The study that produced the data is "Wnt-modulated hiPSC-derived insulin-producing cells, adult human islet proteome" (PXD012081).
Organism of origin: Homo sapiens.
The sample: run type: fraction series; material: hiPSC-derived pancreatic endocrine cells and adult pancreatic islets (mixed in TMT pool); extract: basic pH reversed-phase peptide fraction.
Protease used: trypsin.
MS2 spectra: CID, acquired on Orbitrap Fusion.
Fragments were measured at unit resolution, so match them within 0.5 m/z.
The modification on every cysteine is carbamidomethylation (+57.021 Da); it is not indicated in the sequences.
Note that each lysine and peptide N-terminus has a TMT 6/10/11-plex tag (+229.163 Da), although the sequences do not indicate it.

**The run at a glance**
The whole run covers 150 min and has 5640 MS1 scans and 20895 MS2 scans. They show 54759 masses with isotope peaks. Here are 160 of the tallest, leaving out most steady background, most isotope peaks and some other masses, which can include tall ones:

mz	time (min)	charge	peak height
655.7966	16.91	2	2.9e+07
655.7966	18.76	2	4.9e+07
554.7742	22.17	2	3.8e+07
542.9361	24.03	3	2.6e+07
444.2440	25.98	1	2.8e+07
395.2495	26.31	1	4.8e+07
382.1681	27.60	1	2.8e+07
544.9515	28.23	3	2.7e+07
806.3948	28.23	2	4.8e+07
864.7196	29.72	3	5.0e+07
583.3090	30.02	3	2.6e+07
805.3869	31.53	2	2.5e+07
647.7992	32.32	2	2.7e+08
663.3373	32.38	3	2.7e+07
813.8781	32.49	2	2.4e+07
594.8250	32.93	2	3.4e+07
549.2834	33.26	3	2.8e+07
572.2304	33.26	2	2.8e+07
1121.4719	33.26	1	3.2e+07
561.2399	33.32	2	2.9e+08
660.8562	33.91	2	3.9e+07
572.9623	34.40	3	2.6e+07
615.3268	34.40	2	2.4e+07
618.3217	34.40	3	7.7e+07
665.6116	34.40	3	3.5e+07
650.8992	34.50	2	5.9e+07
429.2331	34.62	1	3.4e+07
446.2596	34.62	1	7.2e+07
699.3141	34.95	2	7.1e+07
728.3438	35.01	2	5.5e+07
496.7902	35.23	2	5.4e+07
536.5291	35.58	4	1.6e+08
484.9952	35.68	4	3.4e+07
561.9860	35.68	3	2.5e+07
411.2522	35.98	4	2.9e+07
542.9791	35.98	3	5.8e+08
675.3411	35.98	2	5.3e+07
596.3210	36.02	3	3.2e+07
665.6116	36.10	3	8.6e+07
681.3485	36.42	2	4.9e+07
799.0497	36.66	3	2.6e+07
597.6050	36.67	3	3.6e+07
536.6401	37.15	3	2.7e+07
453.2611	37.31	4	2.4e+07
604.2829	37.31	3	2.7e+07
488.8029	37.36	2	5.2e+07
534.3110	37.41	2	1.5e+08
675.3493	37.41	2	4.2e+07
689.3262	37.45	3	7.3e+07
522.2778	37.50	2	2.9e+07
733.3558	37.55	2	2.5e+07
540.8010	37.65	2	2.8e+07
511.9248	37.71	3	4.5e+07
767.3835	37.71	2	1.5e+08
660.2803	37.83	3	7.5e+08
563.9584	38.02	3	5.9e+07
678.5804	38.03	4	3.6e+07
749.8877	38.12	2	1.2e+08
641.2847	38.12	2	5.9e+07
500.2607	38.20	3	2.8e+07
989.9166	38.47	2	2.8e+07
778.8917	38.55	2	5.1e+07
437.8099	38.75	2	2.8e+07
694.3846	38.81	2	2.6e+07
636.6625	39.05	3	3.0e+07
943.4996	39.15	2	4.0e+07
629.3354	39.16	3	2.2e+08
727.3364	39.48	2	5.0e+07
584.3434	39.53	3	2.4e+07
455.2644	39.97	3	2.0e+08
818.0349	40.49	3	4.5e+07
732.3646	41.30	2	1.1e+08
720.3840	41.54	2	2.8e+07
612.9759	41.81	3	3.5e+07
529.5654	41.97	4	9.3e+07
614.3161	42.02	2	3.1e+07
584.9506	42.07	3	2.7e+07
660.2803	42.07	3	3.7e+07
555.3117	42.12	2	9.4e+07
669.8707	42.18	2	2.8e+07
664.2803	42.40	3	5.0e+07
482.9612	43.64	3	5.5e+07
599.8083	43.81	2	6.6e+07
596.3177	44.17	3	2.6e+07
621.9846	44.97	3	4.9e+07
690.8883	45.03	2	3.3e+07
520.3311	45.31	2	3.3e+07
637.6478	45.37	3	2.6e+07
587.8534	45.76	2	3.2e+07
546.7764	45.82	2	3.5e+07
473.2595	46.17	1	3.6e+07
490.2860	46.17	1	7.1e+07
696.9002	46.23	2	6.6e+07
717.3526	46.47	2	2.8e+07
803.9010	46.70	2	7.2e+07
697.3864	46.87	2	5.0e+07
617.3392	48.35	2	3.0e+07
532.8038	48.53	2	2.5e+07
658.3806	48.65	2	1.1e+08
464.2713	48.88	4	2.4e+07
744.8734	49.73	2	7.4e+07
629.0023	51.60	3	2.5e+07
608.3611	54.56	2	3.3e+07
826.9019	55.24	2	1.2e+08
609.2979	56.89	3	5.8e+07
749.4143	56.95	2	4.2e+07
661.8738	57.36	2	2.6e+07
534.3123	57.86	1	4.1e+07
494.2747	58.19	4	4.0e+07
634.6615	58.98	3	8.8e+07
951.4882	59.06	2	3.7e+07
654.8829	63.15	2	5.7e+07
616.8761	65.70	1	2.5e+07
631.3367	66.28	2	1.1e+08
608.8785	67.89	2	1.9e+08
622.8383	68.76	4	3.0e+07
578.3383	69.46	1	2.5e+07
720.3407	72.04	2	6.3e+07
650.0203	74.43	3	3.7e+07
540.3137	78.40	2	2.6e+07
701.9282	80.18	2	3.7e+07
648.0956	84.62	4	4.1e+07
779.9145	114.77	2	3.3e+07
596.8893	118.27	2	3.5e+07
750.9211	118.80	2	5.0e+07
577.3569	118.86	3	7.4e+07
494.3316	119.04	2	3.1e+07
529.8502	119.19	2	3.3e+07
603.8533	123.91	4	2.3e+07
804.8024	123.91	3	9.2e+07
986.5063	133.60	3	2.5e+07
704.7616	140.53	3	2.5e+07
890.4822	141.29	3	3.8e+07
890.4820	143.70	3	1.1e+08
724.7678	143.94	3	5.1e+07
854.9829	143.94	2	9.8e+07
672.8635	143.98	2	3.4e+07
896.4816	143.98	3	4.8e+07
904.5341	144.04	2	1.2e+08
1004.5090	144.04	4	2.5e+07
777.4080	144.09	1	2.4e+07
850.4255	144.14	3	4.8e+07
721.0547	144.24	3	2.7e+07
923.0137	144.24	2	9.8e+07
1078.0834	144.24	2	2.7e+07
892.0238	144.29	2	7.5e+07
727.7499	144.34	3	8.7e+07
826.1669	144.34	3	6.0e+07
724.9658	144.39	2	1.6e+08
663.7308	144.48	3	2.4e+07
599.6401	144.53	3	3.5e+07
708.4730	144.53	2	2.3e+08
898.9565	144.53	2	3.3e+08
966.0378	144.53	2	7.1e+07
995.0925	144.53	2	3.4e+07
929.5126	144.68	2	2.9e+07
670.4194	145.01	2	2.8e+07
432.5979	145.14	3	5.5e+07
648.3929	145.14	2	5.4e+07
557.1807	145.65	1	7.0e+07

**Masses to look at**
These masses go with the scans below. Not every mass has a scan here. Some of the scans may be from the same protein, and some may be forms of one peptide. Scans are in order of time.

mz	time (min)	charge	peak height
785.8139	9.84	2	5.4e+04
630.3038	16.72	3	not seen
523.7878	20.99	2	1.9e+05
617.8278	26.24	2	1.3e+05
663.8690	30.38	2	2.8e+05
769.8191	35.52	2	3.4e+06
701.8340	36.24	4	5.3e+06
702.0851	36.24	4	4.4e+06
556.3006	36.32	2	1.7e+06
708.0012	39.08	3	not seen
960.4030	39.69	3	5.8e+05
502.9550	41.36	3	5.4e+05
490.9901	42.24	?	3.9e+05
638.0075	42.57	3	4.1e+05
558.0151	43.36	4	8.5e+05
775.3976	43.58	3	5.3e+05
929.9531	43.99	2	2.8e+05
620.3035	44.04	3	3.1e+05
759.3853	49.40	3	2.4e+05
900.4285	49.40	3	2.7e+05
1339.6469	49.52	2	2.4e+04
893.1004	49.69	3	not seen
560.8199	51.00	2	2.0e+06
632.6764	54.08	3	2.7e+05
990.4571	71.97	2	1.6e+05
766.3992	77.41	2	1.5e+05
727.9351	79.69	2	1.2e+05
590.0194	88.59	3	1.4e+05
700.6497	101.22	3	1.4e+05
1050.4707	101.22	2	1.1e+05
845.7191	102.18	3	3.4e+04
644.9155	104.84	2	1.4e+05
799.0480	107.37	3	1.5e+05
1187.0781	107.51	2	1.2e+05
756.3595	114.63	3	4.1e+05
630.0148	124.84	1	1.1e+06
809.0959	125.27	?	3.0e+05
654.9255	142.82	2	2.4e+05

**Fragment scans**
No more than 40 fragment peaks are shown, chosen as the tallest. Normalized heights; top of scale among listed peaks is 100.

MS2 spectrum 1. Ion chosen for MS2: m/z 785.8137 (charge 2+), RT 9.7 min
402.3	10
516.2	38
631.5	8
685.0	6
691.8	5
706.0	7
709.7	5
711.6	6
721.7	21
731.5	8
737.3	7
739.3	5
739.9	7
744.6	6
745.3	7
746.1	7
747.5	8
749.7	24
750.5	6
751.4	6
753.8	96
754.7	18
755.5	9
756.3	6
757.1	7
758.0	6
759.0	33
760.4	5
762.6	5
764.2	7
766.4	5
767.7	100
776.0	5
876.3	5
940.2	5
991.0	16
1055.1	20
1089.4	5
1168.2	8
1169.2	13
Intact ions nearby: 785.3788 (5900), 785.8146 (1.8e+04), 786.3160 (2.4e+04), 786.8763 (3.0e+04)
Fragment assignments: 516.2 is y4; 746.1 is y6 +DD; 940.2 is b6; 1055.1 is b7 +D
Best match: M(+15.99)EGM(+15.99)DDDPEDR
Match probability: 90%

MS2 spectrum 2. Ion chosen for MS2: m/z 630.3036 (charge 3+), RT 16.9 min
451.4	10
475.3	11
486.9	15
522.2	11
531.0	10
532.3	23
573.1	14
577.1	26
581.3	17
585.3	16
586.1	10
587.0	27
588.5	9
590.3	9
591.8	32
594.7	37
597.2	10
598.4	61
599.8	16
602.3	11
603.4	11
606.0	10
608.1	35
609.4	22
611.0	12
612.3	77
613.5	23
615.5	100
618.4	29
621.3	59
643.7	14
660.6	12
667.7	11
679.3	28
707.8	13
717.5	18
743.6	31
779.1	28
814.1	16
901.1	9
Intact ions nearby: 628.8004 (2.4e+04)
Fragment assignments: 475.3 is y5; 532.3 is y6 +G; 603.4 is y7 +A; 717.5 is y9 +GG; 486.9 is b10++; 522.2 is b11++ +A; 587.0 is b12++ +E; 615.5 is b13++ +G; 643.7 is b14++ +G; 679.3 is b15++ +A; 707.8 is b16++ +G; 743.6 is b17++ +A; 779.1 is b18++ +A; 585.3 is y7-H2O
Best match: EGGGGGDAAAAEGGAGAAASR
Match probability: 90%

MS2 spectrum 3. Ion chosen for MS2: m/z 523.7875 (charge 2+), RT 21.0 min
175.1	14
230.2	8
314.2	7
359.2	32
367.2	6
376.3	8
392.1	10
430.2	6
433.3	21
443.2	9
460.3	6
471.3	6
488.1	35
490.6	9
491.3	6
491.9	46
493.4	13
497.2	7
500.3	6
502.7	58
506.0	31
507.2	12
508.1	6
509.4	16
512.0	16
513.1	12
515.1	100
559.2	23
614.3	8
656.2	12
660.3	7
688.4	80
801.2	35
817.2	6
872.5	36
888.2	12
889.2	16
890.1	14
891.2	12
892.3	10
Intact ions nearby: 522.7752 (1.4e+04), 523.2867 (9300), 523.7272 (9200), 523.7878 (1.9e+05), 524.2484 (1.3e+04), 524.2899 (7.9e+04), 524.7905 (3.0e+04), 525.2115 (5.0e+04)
Fragment assignments: 175.1 is y1 +R; 488.1 is y4 +ELA; 688.4 is y6 +AE; 430.2 is b2 +EA; 559.2 is b3 +E; 872.5 is b6 +ELA; 471.3 is y4-NH3; 660.3 is a4; 359.2 is y3 or b1; 515.1 is precursor-H2O++
Best match: EAEELAR
Match probability: 85%
Runners-up: EAEEIAR (10%)
Mass alone cannot separate the I and L versions.

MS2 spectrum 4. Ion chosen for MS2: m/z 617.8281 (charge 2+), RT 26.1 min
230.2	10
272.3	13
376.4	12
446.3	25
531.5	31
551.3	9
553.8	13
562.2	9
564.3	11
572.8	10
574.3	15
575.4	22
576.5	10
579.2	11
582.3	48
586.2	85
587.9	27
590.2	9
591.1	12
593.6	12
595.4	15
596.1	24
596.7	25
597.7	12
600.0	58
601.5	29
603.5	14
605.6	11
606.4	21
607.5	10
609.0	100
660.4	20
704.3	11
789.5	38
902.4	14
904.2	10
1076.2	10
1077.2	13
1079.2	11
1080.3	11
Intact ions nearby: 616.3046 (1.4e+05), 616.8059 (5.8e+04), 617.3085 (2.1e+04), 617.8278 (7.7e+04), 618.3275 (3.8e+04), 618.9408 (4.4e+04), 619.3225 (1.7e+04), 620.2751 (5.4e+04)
Fragment assignments: 446.3 is y4; 575.4 is y5 +E; 704.3 is y6 +E; 531.5 is b3 +TAE; 660.4 is b4 +E; 789.5 is b5 +E; 902.4 is b6 +L; 609.0 is precursor-H2O++; 576.5 is y5 isotope
Best match: TAEEELSAR
Match probability: 99%

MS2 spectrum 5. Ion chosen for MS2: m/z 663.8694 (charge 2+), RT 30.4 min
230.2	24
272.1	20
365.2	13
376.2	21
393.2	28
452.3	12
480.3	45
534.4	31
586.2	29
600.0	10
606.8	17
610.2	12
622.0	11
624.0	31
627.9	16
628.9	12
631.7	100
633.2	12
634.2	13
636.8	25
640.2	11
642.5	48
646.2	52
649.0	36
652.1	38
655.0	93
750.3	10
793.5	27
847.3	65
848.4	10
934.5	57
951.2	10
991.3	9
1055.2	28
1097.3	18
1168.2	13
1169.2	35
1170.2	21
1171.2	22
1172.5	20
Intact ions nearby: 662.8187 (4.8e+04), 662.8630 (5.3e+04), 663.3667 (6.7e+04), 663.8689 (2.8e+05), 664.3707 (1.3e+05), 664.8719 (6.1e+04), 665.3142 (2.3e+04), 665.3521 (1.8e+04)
Fragment assignments: 376.2 is y1 +K; 534.4 is y3 +SA; 750.3 is y5 +SE; 934.5 is y7 +SP; 393.2 is b1 +Y; 480.3 is b2 +S; 793.5 is b5 +PSE; 365.2 is a1; 452.3 is a2; 655.0 is precursor-H2O++
Best match: YSPSESAK
Match probability: 99%

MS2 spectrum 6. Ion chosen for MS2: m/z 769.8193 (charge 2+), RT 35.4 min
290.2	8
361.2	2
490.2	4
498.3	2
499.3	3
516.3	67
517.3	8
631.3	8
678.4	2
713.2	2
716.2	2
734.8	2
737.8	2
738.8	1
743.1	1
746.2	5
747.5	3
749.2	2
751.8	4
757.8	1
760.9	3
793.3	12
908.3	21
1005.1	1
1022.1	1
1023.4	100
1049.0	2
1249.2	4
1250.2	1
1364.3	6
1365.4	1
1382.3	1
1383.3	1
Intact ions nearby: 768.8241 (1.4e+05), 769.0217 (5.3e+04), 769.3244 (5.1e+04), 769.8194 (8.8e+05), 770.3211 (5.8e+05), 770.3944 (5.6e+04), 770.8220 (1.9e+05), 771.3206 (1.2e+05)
Relative to scan 1, the neutral mass is about 31.99 Da lighter. Recurring here: scan 1's y4 and y6. Moved by the same mass: scan 1's b6 to 908.3, b7 to 1023.4.
Fragment assignments: 290.2 is y2 +DR; 516.3 is y4 +PE; 631.3 is y5 +D; 746.2 is y6 +D; 361.2 is b1 +M; 490.2 is b2 +E; 793.3 is b5 +GMD; 908.3 is b6 +D; 1023.4 is b7 +D; 1364.3 is b10 +PED; 499.3 is y4-NH3; 760.9 is precursor-H2O++; 517.3 is y4 isotope; 1365.4 is b10 isotope
Best match: MEGMDDDPEDR
Match probability: 99%

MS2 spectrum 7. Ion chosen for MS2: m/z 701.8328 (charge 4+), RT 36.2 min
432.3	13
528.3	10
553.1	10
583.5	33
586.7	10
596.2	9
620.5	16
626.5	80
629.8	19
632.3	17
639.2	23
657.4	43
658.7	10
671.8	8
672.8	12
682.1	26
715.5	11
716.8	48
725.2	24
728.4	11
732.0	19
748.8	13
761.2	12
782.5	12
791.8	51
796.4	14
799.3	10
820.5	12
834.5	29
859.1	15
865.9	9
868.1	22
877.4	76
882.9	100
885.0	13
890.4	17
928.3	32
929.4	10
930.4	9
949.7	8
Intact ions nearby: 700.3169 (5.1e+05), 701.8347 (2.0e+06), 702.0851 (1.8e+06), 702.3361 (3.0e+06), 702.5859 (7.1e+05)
Fragment assignments: 432.3 is y3 +QER; 632.3 is y5 +AE; 761.2 is y6 +E; 890.4 is y7 +E; 732.0 is y12++; 796.4 is y13++ +E; 583.5 is y14+++ +R; 626.5 is y15+++ +E; 716.8 is y18+++ +AAE; 528.3 is b3 +GLQ; 657.4 is b4 +E; 728.4 is b5 +A; 799.3 is b6 +A; 928.3 is b7 +E; 671.8 is b10++ +ERE; 715.5 is b11++ +S; 791.8 is b19+++; 877.4 is b21+++ +QE; 782.5 is b6-NH3; 929.4 is b7 isotope
Best match: GLQEAAEERESAREEEEAEQER
Match probability: 99%

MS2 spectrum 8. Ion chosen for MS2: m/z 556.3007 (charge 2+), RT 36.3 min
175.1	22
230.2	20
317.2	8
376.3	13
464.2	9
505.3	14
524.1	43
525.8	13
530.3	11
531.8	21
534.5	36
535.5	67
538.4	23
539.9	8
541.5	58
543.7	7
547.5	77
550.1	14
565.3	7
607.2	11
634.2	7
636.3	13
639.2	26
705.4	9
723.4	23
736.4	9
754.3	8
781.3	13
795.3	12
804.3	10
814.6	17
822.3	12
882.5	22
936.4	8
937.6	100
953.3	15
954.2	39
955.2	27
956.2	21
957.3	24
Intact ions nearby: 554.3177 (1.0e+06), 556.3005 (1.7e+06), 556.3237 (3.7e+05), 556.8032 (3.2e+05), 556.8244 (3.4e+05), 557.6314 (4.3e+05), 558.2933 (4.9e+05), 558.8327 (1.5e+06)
Fragment assignments: 175.1 is y1 +R; 795.3 is y7; 317.2 is b1 +S; 464.2 is b2 +F; 565.3 is b3 +T; 636.3 is b4 +A; 723.4 is b5 +S; 822.3 is b6 +V; 937.6 is b7 +D; 530.3 is y5-NH3; 705.4 is b5-H2O; 804.3 is b6-H2O
Best match: SFTASVDR
Match probability: 99%

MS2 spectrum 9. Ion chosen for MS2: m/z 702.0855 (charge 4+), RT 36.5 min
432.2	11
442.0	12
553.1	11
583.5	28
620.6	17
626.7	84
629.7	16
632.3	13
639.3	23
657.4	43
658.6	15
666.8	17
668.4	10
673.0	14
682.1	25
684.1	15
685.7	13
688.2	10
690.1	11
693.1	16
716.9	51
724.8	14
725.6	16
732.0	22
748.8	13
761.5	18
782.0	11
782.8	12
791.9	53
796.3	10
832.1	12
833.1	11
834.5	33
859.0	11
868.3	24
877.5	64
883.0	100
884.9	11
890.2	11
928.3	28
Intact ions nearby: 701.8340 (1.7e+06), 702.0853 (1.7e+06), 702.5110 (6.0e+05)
Fragment assignments: 432.2 is y3 +QER; 632.3 is y5 +AE; 761.5 is y6 +E; 688.2 is y11++; 732.0 is y12++ +S; 796.3 is y13++ +E; 626.7 is y15+++ +ER; 716.9 is y18+++ +AAE; 657.4 is b4; 791.9 is b19+++; 834.5 is b20+++ +Q; 877.5 is b21+++ +E; 639.3 is b4-H2O or b15+++; 658.6 is b4 isotope
Best match: GLQEAAEERESAREEEEAEQER at M+1
Match probability: 99%

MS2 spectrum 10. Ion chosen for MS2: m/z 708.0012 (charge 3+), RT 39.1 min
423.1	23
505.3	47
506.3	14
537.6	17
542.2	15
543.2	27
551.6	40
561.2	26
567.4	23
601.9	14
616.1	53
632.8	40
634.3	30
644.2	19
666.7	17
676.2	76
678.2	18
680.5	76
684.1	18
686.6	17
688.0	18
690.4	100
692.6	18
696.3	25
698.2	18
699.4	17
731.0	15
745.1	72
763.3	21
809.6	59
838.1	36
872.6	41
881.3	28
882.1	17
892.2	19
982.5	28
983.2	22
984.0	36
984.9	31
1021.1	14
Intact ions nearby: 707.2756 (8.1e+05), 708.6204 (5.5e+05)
Fragment assignments: 505.3 is y4; 634.3 is y5 +E; 763.3 is y6 +E; 551.6 is b7++; 616.1 is b8++ +E; 680.5 is b9++ +E; 745.1 is b10++ +E; 809.6 is b11++ +E; 838.1 is b12++ +G; 881.3 is b13++ +S; 542.2 is b7-H2O++; 872.6 is b13-H2O++; 506.3 is y4 isotope
Best match: SLREEQEEEEEGSWR
Match probability: 99%

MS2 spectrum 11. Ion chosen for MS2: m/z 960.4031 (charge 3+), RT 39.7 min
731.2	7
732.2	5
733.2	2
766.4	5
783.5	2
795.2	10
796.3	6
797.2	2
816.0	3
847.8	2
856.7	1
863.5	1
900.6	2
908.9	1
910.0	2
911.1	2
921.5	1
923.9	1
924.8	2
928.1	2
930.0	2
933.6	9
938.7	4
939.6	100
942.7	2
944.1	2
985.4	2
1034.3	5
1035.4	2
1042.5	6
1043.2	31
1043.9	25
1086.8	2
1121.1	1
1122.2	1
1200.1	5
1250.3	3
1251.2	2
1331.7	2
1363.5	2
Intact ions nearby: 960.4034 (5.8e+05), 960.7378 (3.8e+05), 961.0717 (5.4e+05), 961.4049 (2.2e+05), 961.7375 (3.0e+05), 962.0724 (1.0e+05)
Fragment assignments: 795.2 is y6; 1043.2 is b15++; 1086.8 is b16++ +S; 796.3 is y6 isotope
Best match: NTVCQCEEGTFREEDSPEM(+15.99)CR
Match probability: 90%

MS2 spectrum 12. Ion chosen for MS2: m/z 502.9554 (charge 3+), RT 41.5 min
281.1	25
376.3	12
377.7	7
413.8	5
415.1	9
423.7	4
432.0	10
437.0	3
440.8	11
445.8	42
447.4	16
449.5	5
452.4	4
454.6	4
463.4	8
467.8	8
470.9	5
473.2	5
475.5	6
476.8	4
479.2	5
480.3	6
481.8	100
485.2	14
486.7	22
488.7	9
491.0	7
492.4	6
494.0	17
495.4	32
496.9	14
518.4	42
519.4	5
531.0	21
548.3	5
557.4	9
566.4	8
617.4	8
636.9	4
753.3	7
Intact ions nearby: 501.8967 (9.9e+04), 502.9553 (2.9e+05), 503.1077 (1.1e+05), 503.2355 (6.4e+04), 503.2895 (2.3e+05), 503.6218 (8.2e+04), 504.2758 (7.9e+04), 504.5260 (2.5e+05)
Fragment assignments: 376.3 is y1 +K; 447.4 is y2 +A; 518.4 is y3 +A; 617.4 is y4 +V; 753.3 is b4; 445.8 is b5++ +H; 495.4 is b6++ +V; 531.0 is b7++ +A; 566.4 is b8++ +A; 557.4 is b8-H2O++; 479.2 is a2; 496.9 is precursor-H2O+++; 519.4 is y3 isotope
Best match: YNVM(+15.99)HVAAK
Match probability: 99%

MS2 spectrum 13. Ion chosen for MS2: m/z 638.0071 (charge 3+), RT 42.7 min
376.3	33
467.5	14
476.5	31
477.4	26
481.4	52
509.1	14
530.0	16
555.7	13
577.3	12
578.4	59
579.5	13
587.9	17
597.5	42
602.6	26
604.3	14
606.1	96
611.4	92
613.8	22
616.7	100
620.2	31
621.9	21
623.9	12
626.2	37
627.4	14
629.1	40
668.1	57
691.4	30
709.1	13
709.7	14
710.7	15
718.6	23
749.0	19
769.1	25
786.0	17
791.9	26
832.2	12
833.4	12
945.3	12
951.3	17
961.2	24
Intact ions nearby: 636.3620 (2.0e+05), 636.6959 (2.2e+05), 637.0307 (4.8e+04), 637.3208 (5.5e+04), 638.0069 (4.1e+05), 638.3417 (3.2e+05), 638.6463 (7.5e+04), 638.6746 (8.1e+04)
Fragment assignments: 376.3 is y1 +K; 578.4 is y3 +TT; 691.4 is y4 +L; 476.5 is y6++ +PY; 613.8 is y8++ +M(+15.99)Q; 833.4 is b5; 481.4 is b6++ +Q; 530.0 is b7++ +P; 611.4 is b8++ +Y; 668.1 is b9++ +L; 718.6 is b10++ +T; 769.1 is b11++ +T; 579.5 is y3 isotope
Best match: HAM(+15.99)TM(+15.99)QPYLTTK
Match probability: 99%

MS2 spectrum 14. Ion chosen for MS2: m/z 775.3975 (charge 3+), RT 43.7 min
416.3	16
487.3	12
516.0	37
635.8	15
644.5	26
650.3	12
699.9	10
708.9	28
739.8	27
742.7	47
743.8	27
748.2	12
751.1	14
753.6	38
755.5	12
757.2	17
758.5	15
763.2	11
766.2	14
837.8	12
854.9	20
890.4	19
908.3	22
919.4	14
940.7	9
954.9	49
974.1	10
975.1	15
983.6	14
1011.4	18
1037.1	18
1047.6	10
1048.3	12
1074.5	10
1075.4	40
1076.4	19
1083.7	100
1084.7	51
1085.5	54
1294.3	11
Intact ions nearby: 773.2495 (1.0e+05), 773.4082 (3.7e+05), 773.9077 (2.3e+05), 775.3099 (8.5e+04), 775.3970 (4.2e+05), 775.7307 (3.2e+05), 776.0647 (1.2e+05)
Fragment assignments: 416.3 is y3 +LQR; 644.5 is y9++; 708.9 is y10++ +E; 837.8 is y12++ +EE; 919.4 is y13++ +Y; 983.6 is y14++ +Q; 650.3 is b3 +EQY; 908.3 is b5 +EE; 1294.3 is b8 +EQE; 854.9 is b10++ +GK; 954.9 is b12++ +AE; 1011.4 is b13++ +L; 1075.4 is b14++ +Q; 699.9 is y10-H2O++; 487.3 is b2 or y6++; 516.0 is y7++ or y11+++; 890.4 is b11++ or b5-H2O
Best match: EQYEEEQEGKAELQR
Match probability: 99%

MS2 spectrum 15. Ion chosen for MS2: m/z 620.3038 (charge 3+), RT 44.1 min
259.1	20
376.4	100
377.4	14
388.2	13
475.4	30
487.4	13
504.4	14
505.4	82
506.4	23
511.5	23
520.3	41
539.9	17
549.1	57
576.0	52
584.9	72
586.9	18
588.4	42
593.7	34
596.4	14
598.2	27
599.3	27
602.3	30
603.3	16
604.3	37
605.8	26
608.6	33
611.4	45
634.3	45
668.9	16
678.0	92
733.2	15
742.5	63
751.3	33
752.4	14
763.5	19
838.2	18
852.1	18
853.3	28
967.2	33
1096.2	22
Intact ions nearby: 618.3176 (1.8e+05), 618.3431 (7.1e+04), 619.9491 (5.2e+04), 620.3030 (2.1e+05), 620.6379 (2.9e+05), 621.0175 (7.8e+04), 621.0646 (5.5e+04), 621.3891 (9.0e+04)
Fragment assignments: 376.4 is y1 +K; 505.4 is y2 +E; 634.3 is y3 +E; 763.5 is y4 +E; 511.5 is y6++ +EE; 259.1 is b3++ +AES; 604.3 is b4 +S; 751.3 is b5 +F; 838.2 is b6 +S; 549.1 is b8++ +EE; 678.0 is b10++ +EE; 742.5 is b11++ +E; 487.4 is y2-H2O; 475.4 is b7-H2O++; 539.9 is b8-H2O++; 668.9 is b10-H2O++; 733.2 is b5-H2O or b11-H2O++; 377.4 is y1 isotope; 506.4 is y2 isotope; 752.4 is b5 isotope
Best match: AESSFSEEEEEK
Match probability: 99%

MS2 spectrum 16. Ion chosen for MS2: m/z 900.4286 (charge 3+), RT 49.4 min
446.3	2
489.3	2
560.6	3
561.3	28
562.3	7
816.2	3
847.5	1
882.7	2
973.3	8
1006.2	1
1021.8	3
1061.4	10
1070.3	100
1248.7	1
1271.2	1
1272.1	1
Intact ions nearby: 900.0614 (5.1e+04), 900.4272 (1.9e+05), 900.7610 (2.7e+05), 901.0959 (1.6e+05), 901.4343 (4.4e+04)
Fragment assignments: 560.6 is y3 +LAK; 816.2 is y15++; 973.3 is y18++ +GQE; 1021.8 is y19++ +P; 446.3 is b2 +SE; 561.3 is b3 +D; 1070.3 is y20++ or b20++; 562.3 is b3 isotope
Best match: SEDPPGQEAGSEEEGSSASGLAK with a sodium ion in place of a proton (+21.982 Da) (unlocalised)
Match probability: 40%
Runners-up: something else (60%)

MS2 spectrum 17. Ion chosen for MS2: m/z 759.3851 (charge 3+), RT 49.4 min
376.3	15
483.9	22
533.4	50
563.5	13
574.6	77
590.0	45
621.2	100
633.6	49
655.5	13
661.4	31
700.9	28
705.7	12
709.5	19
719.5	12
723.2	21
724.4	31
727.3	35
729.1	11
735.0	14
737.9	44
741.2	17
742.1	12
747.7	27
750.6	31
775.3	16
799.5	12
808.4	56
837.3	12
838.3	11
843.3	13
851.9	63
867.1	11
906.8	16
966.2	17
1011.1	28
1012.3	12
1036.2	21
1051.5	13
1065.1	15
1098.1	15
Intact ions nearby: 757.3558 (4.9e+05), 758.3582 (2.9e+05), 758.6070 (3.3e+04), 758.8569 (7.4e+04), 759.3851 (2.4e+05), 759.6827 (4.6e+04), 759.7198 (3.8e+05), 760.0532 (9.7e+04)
Fragment assignments: 376.3 is y1 +K; 574.6 is y3 +PT; 661.4 is y4 +S; 775.3 is y5 +N; 563.5 is b8++; 621.2 is b9++ +D; 700.9 is b10++ +C; 808.4 is b12++ +TN; 851.9 is b13++ +S; 799.5 is b12-H2O++
Best match: RAETFAGYDCTNSPTK
Match probability: 90%

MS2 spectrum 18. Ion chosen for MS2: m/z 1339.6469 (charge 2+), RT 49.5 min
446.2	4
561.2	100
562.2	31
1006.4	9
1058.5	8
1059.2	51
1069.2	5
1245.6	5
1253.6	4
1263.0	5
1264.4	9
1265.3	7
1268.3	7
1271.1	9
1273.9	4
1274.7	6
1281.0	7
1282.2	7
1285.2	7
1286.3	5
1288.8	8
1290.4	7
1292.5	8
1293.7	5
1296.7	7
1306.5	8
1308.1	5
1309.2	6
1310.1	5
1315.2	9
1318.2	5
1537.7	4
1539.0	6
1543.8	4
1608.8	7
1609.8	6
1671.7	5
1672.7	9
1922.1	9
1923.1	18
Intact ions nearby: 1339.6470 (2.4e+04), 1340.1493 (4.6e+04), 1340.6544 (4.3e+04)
Fragment assignments: 1006.4 is y9; 1264.4 is y11 +EE; 1537.7 is y14 +GSE; 1608.8 is y15 +A; 1923.1 is y18 +GQE; 1059.2 is y20++ +PP; 446.2 is b2 +SE; 561.2 is b3 +D; 1069.2 is b8; 1671.7 is b14; 562.2 is b3 isotope; 1265.3 is y11 isotope; 1609.8 is y15 isotope
Best match: SEDPPGQEAGSEEEGSSASGLAK at M+1
Match probability: 90%

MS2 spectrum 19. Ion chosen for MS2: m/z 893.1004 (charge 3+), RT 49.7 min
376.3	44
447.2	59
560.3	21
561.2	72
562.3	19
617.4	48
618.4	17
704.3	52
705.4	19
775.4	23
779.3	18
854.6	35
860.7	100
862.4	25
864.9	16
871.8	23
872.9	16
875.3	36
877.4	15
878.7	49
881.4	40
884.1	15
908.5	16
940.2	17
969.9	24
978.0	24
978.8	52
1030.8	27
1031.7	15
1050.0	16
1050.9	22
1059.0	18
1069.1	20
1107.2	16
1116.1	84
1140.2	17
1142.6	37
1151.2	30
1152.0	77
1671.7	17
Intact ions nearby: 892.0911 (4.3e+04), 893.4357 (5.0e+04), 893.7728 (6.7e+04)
Fragment assignments: 376.3 is y1 +K; 447.2 is y2 +A; 560.3 is y3 +L; 617.4 is y4 +G; 704.3 is y5 +S; 775.4 is y6 +A; 862.4 is y7 +S; 1059.0 is y20++; 561.2 is b3 +SED; 1671.7 is b14; 864.9 is b15++ +G; 908.5 is b16++ +S; 1030.8 is b19++ +SAS; 1116.1 is b21++ +GL; 1152.0 is b22++ +A; 1050.0 is y20-H2O++; 1142.6 is b22-H2O++; 562.3 is b3 isotope; 618.4 is y4 isotope; 705.4 is y5 isotope
Best match: SEDPPGQEAGSEEEGSSASGLAK
Match probability: 99%

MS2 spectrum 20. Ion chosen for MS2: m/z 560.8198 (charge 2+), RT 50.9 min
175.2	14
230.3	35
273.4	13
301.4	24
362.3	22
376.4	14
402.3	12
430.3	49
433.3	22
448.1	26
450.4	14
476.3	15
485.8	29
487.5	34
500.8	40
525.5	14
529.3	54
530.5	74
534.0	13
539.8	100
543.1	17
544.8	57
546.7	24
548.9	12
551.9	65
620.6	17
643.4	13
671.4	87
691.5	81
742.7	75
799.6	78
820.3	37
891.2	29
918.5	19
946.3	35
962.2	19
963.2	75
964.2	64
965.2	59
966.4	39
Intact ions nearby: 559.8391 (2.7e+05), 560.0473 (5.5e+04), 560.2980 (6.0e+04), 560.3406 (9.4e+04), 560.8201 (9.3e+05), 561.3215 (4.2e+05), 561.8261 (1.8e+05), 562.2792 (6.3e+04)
Fragment assignments: 175.2 is y1 +R; 450.4 is y4 +AGF; 691.5 is y7 +GAI; 820.3 is y8 +E; 301.4 is b1 +A; 430.3 is b2 +E; 487.5 is b3 +G; 671.4 is b5 +AI; 742.7 is b6 +A; 799.6 is b7 +G; 362.3 is y3-NH3; 433.3 is y4-NH3; 273.4 is a1; 402.3 is a2; 551.9 is precursor-H2O++
Best match: AEGAIAGFR
Match probability: 99%

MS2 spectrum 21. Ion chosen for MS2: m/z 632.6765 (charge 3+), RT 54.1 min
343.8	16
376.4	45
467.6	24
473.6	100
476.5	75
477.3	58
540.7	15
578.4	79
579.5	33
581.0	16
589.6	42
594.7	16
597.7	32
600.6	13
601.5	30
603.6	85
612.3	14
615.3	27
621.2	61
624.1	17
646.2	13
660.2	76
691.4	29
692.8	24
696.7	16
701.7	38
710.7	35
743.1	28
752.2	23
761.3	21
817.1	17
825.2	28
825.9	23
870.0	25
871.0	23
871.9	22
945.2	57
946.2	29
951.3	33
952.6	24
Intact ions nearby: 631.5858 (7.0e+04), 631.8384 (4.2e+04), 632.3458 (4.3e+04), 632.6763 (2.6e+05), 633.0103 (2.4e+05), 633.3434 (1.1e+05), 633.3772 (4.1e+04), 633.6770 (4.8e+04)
Compared with scan 13, the neutral mass is about 15.99 Da lighter. The peaks in common include that scan's y1, y3, y4 and y6++. Shifted by that mass, divided by the ion's charge: that scan's b6++ to 473.6, b8++ to 603.6, b9++ to 660.2, b10++ to 710.7, b11++ to 761.3.
Fragment assignments: 376.4 is y1 +K; 578.4 is y3 +TT; 691.4 is y4 +L; 951.3 is y6 +PY; 476.5 is y6++; 540.7 is y7++ +Q; 343.8 is b4++; 473.6 is b6++ +MQ; 603.6 is b8++ +PY; 660.2 is b9++ +L; 710.7 is b10++ +T; 761.3 is b11++ +T; 579.5 is y3 isotope
Best match: HAM(+15.99)TMQPYLTTK
Match probability: 90%
Runners-up: HAMTM(+15.99)QPYLTTK (10%)
The site of the modification is ambiguous.

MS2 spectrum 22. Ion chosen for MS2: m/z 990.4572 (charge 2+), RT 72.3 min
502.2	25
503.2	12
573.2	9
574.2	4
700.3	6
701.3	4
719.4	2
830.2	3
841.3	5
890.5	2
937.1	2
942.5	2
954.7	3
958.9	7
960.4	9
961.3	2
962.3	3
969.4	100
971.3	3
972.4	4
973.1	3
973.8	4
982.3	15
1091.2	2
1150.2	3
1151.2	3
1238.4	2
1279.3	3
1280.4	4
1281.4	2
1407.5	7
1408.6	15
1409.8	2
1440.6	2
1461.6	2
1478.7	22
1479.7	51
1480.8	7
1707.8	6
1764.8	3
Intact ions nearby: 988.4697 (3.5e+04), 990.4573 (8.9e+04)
Fragment assignments: 502.2 is y5; 573.2 is y6 +A; 701.3 is y8 +GA; 830.2 is y9 +E; 1461.6 is y16; 1407.5 is b13; 1478.7 is b14 +A; 982.3 is precursor-NH3++; 574.2 is y6 isotope
Best match: DSSAGSDTSLEGAAPMGPT
Match probability: 90%

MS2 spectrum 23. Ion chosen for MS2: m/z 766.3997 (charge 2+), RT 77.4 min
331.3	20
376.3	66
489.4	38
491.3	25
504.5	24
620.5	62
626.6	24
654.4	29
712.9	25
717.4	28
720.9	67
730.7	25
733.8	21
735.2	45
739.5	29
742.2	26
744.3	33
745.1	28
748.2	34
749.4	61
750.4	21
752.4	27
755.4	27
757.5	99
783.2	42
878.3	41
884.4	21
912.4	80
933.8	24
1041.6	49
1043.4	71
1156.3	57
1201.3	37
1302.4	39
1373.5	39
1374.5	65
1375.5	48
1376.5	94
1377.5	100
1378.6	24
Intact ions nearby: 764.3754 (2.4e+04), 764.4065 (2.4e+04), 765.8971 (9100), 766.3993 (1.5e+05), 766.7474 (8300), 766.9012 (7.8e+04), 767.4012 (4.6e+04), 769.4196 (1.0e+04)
Fragment assignments: 376.3 is y1 +K; 489.4 is y2 +L; 620.5 is y3 +M; 749.4 is y4 +E; 878.3 is y5 +E; 1041.6 is y6 +Y; 1201.3 is y7 +C; 331.3 is b1 +T; 491.3 is b2 +C; 654.4 is b3 +Y; 783.2 is b4 +E; 912.4 is b5 +E; 1043.4 is b6 +M; 1156.3 is b7 +L; 884.4 is a5; 757.5 is precursor-H2O++; 750.4 is y4 isotope
Best match: TCYEEMLK
Match probability: 99%

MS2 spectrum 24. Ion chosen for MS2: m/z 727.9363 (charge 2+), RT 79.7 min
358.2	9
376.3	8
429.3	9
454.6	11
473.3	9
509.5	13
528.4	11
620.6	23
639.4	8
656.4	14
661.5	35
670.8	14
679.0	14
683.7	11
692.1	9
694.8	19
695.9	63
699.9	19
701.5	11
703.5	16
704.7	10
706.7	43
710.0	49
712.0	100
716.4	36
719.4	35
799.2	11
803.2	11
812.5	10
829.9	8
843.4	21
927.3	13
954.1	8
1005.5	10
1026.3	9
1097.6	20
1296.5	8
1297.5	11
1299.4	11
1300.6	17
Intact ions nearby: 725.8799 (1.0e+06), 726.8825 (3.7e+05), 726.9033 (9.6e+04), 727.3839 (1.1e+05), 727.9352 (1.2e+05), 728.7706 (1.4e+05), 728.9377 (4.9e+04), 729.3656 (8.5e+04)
Fragment assignments: 799.2 is y7; 927.3 is y8 +Q; 1097.6 is y10 +AV; 358.2 is b1 +Q; 429.3 is b2 +A; 528.4 is b3 +V; 656.4 is b4 +Q; 639.4 is b4-NH3; 812.5 is a6; 719.4 is precursor-H2O++
Best match: QAVQALQALQR
Match probability: 90%

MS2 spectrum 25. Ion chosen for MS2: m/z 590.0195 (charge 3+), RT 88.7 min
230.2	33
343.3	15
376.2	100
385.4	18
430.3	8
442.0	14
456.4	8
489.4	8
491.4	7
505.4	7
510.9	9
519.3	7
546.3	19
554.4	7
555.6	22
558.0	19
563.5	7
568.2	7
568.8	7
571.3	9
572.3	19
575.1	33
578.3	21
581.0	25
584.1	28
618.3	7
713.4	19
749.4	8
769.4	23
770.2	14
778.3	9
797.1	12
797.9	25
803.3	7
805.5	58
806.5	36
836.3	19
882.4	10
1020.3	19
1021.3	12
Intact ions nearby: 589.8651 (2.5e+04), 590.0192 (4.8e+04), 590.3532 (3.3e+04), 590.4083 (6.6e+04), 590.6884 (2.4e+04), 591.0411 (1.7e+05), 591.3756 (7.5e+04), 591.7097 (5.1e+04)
Fragment assignments: 230.2 is y4++; 713.4 is y13++; 343.3 is b1 +L; 456.4 is b2 +L; 769.4 is b5 +QQG; 385.4 is b5++; 882.4 is b6 +L; 797.9 is b13++; 571.3 is y5-NH3; 491.4 is y9-H2O++; 770.2 is b5 isotope
Best match: LLQQGLAQVEAGRR
Match probability: 99%

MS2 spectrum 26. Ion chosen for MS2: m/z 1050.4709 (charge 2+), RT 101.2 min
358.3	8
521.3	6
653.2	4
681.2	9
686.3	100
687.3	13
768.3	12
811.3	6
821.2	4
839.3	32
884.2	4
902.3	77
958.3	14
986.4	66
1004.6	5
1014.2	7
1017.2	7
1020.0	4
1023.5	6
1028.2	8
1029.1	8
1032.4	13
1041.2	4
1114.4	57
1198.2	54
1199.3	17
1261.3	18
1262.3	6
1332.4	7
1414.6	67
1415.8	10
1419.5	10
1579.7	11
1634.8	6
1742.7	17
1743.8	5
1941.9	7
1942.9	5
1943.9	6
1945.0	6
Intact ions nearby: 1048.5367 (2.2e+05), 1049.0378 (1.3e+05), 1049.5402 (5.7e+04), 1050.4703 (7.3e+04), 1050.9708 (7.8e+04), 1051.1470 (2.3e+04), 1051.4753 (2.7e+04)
Fragment assignments: 686.3 is y6; 902.3 is y8 +TD; 1017.2 is y9 +D; 1114.4 is y10 +P; 1261.3 is y11 +F; 1332.4 is y12 +A; 1419.5 is y13 +S; 1579.7 is y14 +C; 1742.7 is y15 +Y; 358.3 is b1 +Q; 521.3 is b2 +Y; 681.2 is b3 +C; 768.3 is b4 +S; 839.3 is b5 +A; 986.4 is b6 +F; 1198.2 is b8 +PD; 1414.6 is b10 +TD; 1634.8 is b12 +GY; 884.2 is y8-H2O; 821.2 is b5-H2O; 653.2 is a3; 811.3 is a5; 958.3 is a6; 687.3 is y6 isotope; 1199.3 is b8 isotope; 1262.3 is y11 isotope; 1415.8 is b10 isotope; 1743.8 is y15 isotope
Best match: QYCSAFPDTDGYFGSR
Match probability: 99%

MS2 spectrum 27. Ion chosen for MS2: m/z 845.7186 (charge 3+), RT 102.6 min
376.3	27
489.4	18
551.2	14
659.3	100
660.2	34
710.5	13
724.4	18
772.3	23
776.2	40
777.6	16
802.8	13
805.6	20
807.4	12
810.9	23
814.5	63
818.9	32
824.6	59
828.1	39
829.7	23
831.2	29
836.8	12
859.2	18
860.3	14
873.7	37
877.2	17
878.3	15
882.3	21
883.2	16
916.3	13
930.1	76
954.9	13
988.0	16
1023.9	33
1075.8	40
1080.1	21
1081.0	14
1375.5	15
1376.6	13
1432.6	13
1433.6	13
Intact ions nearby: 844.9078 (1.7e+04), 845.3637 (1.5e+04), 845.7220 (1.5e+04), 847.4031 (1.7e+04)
Fragment assignments: 659.3 is y5; 772.3 is y6 +L; 859.2 is y7 +S; 776.2 is b5; 1375.5 is b10; 1432.6 is b11 +G; 882.3 is b14++ +PFS; 829.7 is b13-H2O++; 930.1 is b15-H2O++; 660.2 is y5 isotope; 1376.6 is b10 isotope; 1433.6 is b11 isotope
Best match: AVESCPDEEEGPFSLPEEER
Match probability: 90%

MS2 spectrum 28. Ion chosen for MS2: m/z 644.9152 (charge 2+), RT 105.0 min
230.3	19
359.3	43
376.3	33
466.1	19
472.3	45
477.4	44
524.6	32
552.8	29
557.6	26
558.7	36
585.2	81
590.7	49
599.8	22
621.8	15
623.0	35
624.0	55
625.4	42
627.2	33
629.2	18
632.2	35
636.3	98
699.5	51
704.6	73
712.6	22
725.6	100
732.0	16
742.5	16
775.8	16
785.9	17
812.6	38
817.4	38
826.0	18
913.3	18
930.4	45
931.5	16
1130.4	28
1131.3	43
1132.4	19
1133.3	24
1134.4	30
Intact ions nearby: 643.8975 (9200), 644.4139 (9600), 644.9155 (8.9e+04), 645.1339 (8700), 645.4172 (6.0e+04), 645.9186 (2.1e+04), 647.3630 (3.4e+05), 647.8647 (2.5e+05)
Fragment assignments: 376.3 is y1 +K; 477.4 is y2 +T; 590.7 is y3 +L; 704.6 is y4 +N; 817.4 is y5 +L; 930.4 is y6 +L; 466.1 is y6++; 359.3 is b1 +E; 472.3 is b2 +L; 585.2 is b3 +L; 699.5 is b4 +N; 812.6 is b5 +L; 557.6 is a3; 636.3 is precursor-H2O++; 931.5 is y6 isotope
Best match: ELLNLTK
Match probability: 99%

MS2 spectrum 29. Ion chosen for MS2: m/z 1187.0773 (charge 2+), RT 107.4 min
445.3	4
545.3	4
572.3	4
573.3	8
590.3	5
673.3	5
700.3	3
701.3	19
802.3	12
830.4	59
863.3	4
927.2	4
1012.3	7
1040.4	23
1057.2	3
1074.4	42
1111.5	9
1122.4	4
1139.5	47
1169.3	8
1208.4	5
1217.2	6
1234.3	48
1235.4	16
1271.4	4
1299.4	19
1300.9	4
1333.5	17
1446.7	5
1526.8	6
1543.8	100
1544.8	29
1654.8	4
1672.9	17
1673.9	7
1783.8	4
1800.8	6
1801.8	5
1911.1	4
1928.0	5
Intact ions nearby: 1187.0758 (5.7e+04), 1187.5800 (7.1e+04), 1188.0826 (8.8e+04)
Fragment assignments: 572.3 is y4; 700.3 is y5 +Q; 863.3 is y6 +Y; 1074.4 is y8 +PN; 1234.3 is y9 +C; 1333.5 is y10 +V; 1446.7 is y11 +L; 1543.8 is y12 +P; 1672.9 is y13 +E; 1800.8 is y14 +Q; 445.3 is b2 +SQ; 573.3 is b3 +Q; 701.3 is b4 +Q; 830.4 is b5 +E; 927.2 is b6 +P; 1040.4 is b7 +L; 1139.5 is b8 +V; 1299.4 is b9 +C; 1526.8 is y12-NH3; 1654.8 is y13-H2O; 1122.4 is b8-NH3; 545.3 is a3; 673.3 is a4; 802.3 is a5; 1012.3 is a7; 1111.5 is a8; 1235.4 is y9 isotope; 1544.8 is y12 isotope
Best match: SQQQEPLVCPNYQSYFR
Match probability: 99%

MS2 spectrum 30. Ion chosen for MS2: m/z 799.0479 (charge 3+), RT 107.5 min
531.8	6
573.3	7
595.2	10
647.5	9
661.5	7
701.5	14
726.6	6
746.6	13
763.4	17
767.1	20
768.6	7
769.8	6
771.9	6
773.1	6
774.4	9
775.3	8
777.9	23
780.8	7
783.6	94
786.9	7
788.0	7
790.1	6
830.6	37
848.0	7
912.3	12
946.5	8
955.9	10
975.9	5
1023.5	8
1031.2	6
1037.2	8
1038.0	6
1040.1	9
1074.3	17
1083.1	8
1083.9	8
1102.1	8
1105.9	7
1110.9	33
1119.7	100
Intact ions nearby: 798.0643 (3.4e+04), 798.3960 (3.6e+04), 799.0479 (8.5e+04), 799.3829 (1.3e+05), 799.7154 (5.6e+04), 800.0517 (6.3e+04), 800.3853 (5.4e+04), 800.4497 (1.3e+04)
Fragment assignments: 1074.3 is y8; 848.0 is y13++; 975.9 is y15++ +QQ; 1040.1 is y16++ +Q; 573.3 is b3 +SQQ; 701.5 is b4 +Q; 661.5 is b9++; 767.1 is b11++ +PN; 955.9 is b14++ +YQS; 1110.9 is b16++ +YF; 763.4 is y12-H2O++; 1102.1 is b16-H2O++; 912.3 is y14++ or b13++
Best match: SQQQEPLVCPNYQSYFR and a sodium ion in place of a proton (+21.982 Da), position not fixed by the fragments
Match probability: 40%
Runners-up: something else (60%)

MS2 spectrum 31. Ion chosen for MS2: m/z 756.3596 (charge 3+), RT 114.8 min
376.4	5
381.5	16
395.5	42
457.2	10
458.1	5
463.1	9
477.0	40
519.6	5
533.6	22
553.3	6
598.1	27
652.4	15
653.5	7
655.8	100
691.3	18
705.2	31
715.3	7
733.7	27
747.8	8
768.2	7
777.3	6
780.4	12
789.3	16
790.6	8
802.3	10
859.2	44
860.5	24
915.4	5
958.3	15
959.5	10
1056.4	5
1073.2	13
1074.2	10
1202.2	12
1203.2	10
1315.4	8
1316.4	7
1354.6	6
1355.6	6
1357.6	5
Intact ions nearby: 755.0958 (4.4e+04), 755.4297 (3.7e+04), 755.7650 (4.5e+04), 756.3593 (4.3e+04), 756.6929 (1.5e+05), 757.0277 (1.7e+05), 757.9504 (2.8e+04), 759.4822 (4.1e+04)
Fragment assignments: 715.3 is y5; 802.3 is y6 +S; 859.2 is y7 +G; 958.3 is y8 +V; 1073.2 is y9 +D; 1202.2 is y10 +E; 1315.4 is y11 +L; 553.3 is b2 +YC; 652.4 is b3 +V; 789.3 is b4 +H; 395.5 is b4++; 477.0 is b5++ +Y; 598.1 is b7++ +LE; 655.8 is b8++ +D; 705.2 is b9++ +V; 733.7 is b10++ +G; 777.3 is b11++ +S; 1056.4 is y9-NH3; 653.5 is b3 isotope; 1074.2 is y9 isotope; 1203.2 is y10 isotope; 1316.4 is y11 isotope
Best match: YCVHYLEDVGSFEYTR
Match probability: 99%

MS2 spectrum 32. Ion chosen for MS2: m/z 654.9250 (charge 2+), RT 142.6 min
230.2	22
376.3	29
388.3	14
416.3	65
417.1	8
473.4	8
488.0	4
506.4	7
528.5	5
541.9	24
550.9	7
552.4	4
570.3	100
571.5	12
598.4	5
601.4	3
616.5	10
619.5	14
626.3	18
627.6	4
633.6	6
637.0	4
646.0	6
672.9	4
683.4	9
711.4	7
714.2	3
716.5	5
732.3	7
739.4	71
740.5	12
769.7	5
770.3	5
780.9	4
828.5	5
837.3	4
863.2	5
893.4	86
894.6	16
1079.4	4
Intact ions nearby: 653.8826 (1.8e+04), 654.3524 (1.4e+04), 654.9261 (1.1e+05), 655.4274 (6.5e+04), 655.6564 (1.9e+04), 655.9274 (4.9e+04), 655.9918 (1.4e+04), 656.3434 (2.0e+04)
Fragment assignments: 376.3 is y1 +K; 473.4 is y2 +P; 570.3 is y3 +P; 683.4 is y4 +L; 893.4 is y6 +PL; 416.3 is b1 +W; 626.3 is b3 +PL; 739.4 is b4 +L; 552.4 is y3-H2O; 388.3 is a1; 598.4 is a3; 711.4 is a4; 646.0 is precursor-H2O++; 417.1 is b1 isotope; 571.5 is y3 isotope; 740.5 is b4 isotope; 894.6 is y6 isotope
Best match: WPLLPPK
Match probability: 99%

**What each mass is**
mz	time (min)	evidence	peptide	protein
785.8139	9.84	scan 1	M(+15.99)EGM(+15.99)DDDPEDR	TJP2
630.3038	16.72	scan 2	EGGGGGDAAAAEGGAGAAASR	KSR1
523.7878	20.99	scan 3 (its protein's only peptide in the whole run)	EAEELAR	STAMBP (or a close relative) (rests on one peptide)
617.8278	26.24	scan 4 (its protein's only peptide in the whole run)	TAEEELSAR	BLTP2 (rests on one peptide)
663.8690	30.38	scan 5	YSPSESAK	NIPBL
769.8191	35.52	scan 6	MEGMDDDPEDR	TJP2
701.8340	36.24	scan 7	GLQEAAEERESAREEEEAEQER	VGF
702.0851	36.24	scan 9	GLQEAAEERESAREEEEAEQER at M+1	VGF
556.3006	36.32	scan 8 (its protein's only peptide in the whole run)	SFTASVDR	NOL11 (rests on one peptide)
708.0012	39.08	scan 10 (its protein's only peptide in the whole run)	SLREEQEEEEEGSWR	GIGYF1 (rests on one peptide)
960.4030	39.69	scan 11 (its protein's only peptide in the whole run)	NTVCQCEEGTFREEDSPEM(+15.99)CR	TNFRSF10B (rests on one peptide)
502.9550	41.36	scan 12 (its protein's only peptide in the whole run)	YNVM(+15.99)HVAAK	ANKLE2 (rests on one peptide)
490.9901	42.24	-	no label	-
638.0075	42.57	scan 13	HAM(+15.99)TM(+15.99)QPYLTTK	NIPBL
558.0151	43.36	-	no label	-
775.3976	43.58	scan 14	EQYEEEQEGKAELQR	MYH3 (or a close relative)
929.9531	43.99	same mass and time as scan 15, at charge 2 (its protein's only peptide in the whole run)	AESSFSEEEEEK	COMMD10 (rests on one peptide)
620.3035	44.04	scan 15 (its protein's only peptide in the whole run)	AESSFSEEEEEK	COMMD10 (rests on one peptide)
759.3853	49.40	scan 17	RAETFAGYDCTNSPTK	ARHGEF18
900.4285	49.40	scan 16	SEDPPGQEAGSEEEGSSASGLAK with a sodium ion in place of a proton (+21.982 Da); the site is not settled (only a guess)	CLUH, if the peptide is right
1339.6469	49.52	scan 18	SEDPPGQEAGSEEEGSSASGLAK at M+1	CLUH
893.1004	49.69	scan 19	SEDPPGQEAGSEEEGSSASGLAK	CLUH
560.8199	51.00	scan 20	AEGAIAGFR	EPPK1
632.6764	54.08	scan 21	HAM(+15.99)TMQPYLTTK (site uncertain)	NIPBL
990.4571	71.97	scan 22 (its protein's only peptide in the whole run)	DSSAGSDTSLEGAAPMGPT	SARM1 (rests on one peptide)
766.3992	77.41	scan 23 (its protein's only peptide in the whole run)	TCYEEMLK	RCHY1 (rests on one peptide)
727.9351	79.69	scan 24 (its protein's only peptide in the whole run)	QAVQALQALQR	PHC1 (rests on one peptide)
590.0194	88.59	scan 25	LLQQGLAQVEAGRR	VGF
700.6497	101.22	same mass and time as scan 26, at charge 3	QYCSAFPDTDGYFGSR	PCIF1
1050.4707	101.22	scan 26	QYCSAFPDTDGYFGSR	PCIF1
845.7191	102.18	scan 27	AVESCPDEEEGPFSLPEEER	ARHGEF18
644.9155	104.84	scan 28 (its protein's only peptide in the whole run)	ELLNLTK	WDSUB1 (rests on one peptide)
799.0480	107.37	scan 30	SQQQEPLVCPNYQSYFR and a sodium ion in place of a proton (+21.982 Da), position not fixed by the fragments (only a guess)	-
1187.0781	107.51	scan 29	SQQQEPLVCPNYQSYFR	-
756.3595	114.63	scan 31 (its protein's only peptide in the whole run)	YCVHYLEDVGSFEYTR	GGPS1 (rests on one peptide)
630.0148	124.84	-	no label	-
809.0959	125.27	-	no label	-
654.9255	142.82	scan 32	WPLLPPK	SUPV3L1

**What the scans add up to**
- Scans 5, 13 and 21: 2 peptides of Nipped-B-like protein (NIPBL, Q6KC79). These scans cover residues 2023-2034 and 2567-2574 of its 2804 residues.
- Scans 7, 9 and 25: 2 peptides of Neurosecretory protein VGF (VGF, O15240). These scans cover residues 296-309 and 350-371 of its 615 residues.
- Scans 17 and 27: 2 peptides of Rho guanine nucleotide exchange factor 18 (ARHGEF18, Q6ZSZ5). These scans cover residues 784-803 and 909-924 of its 1361 residues.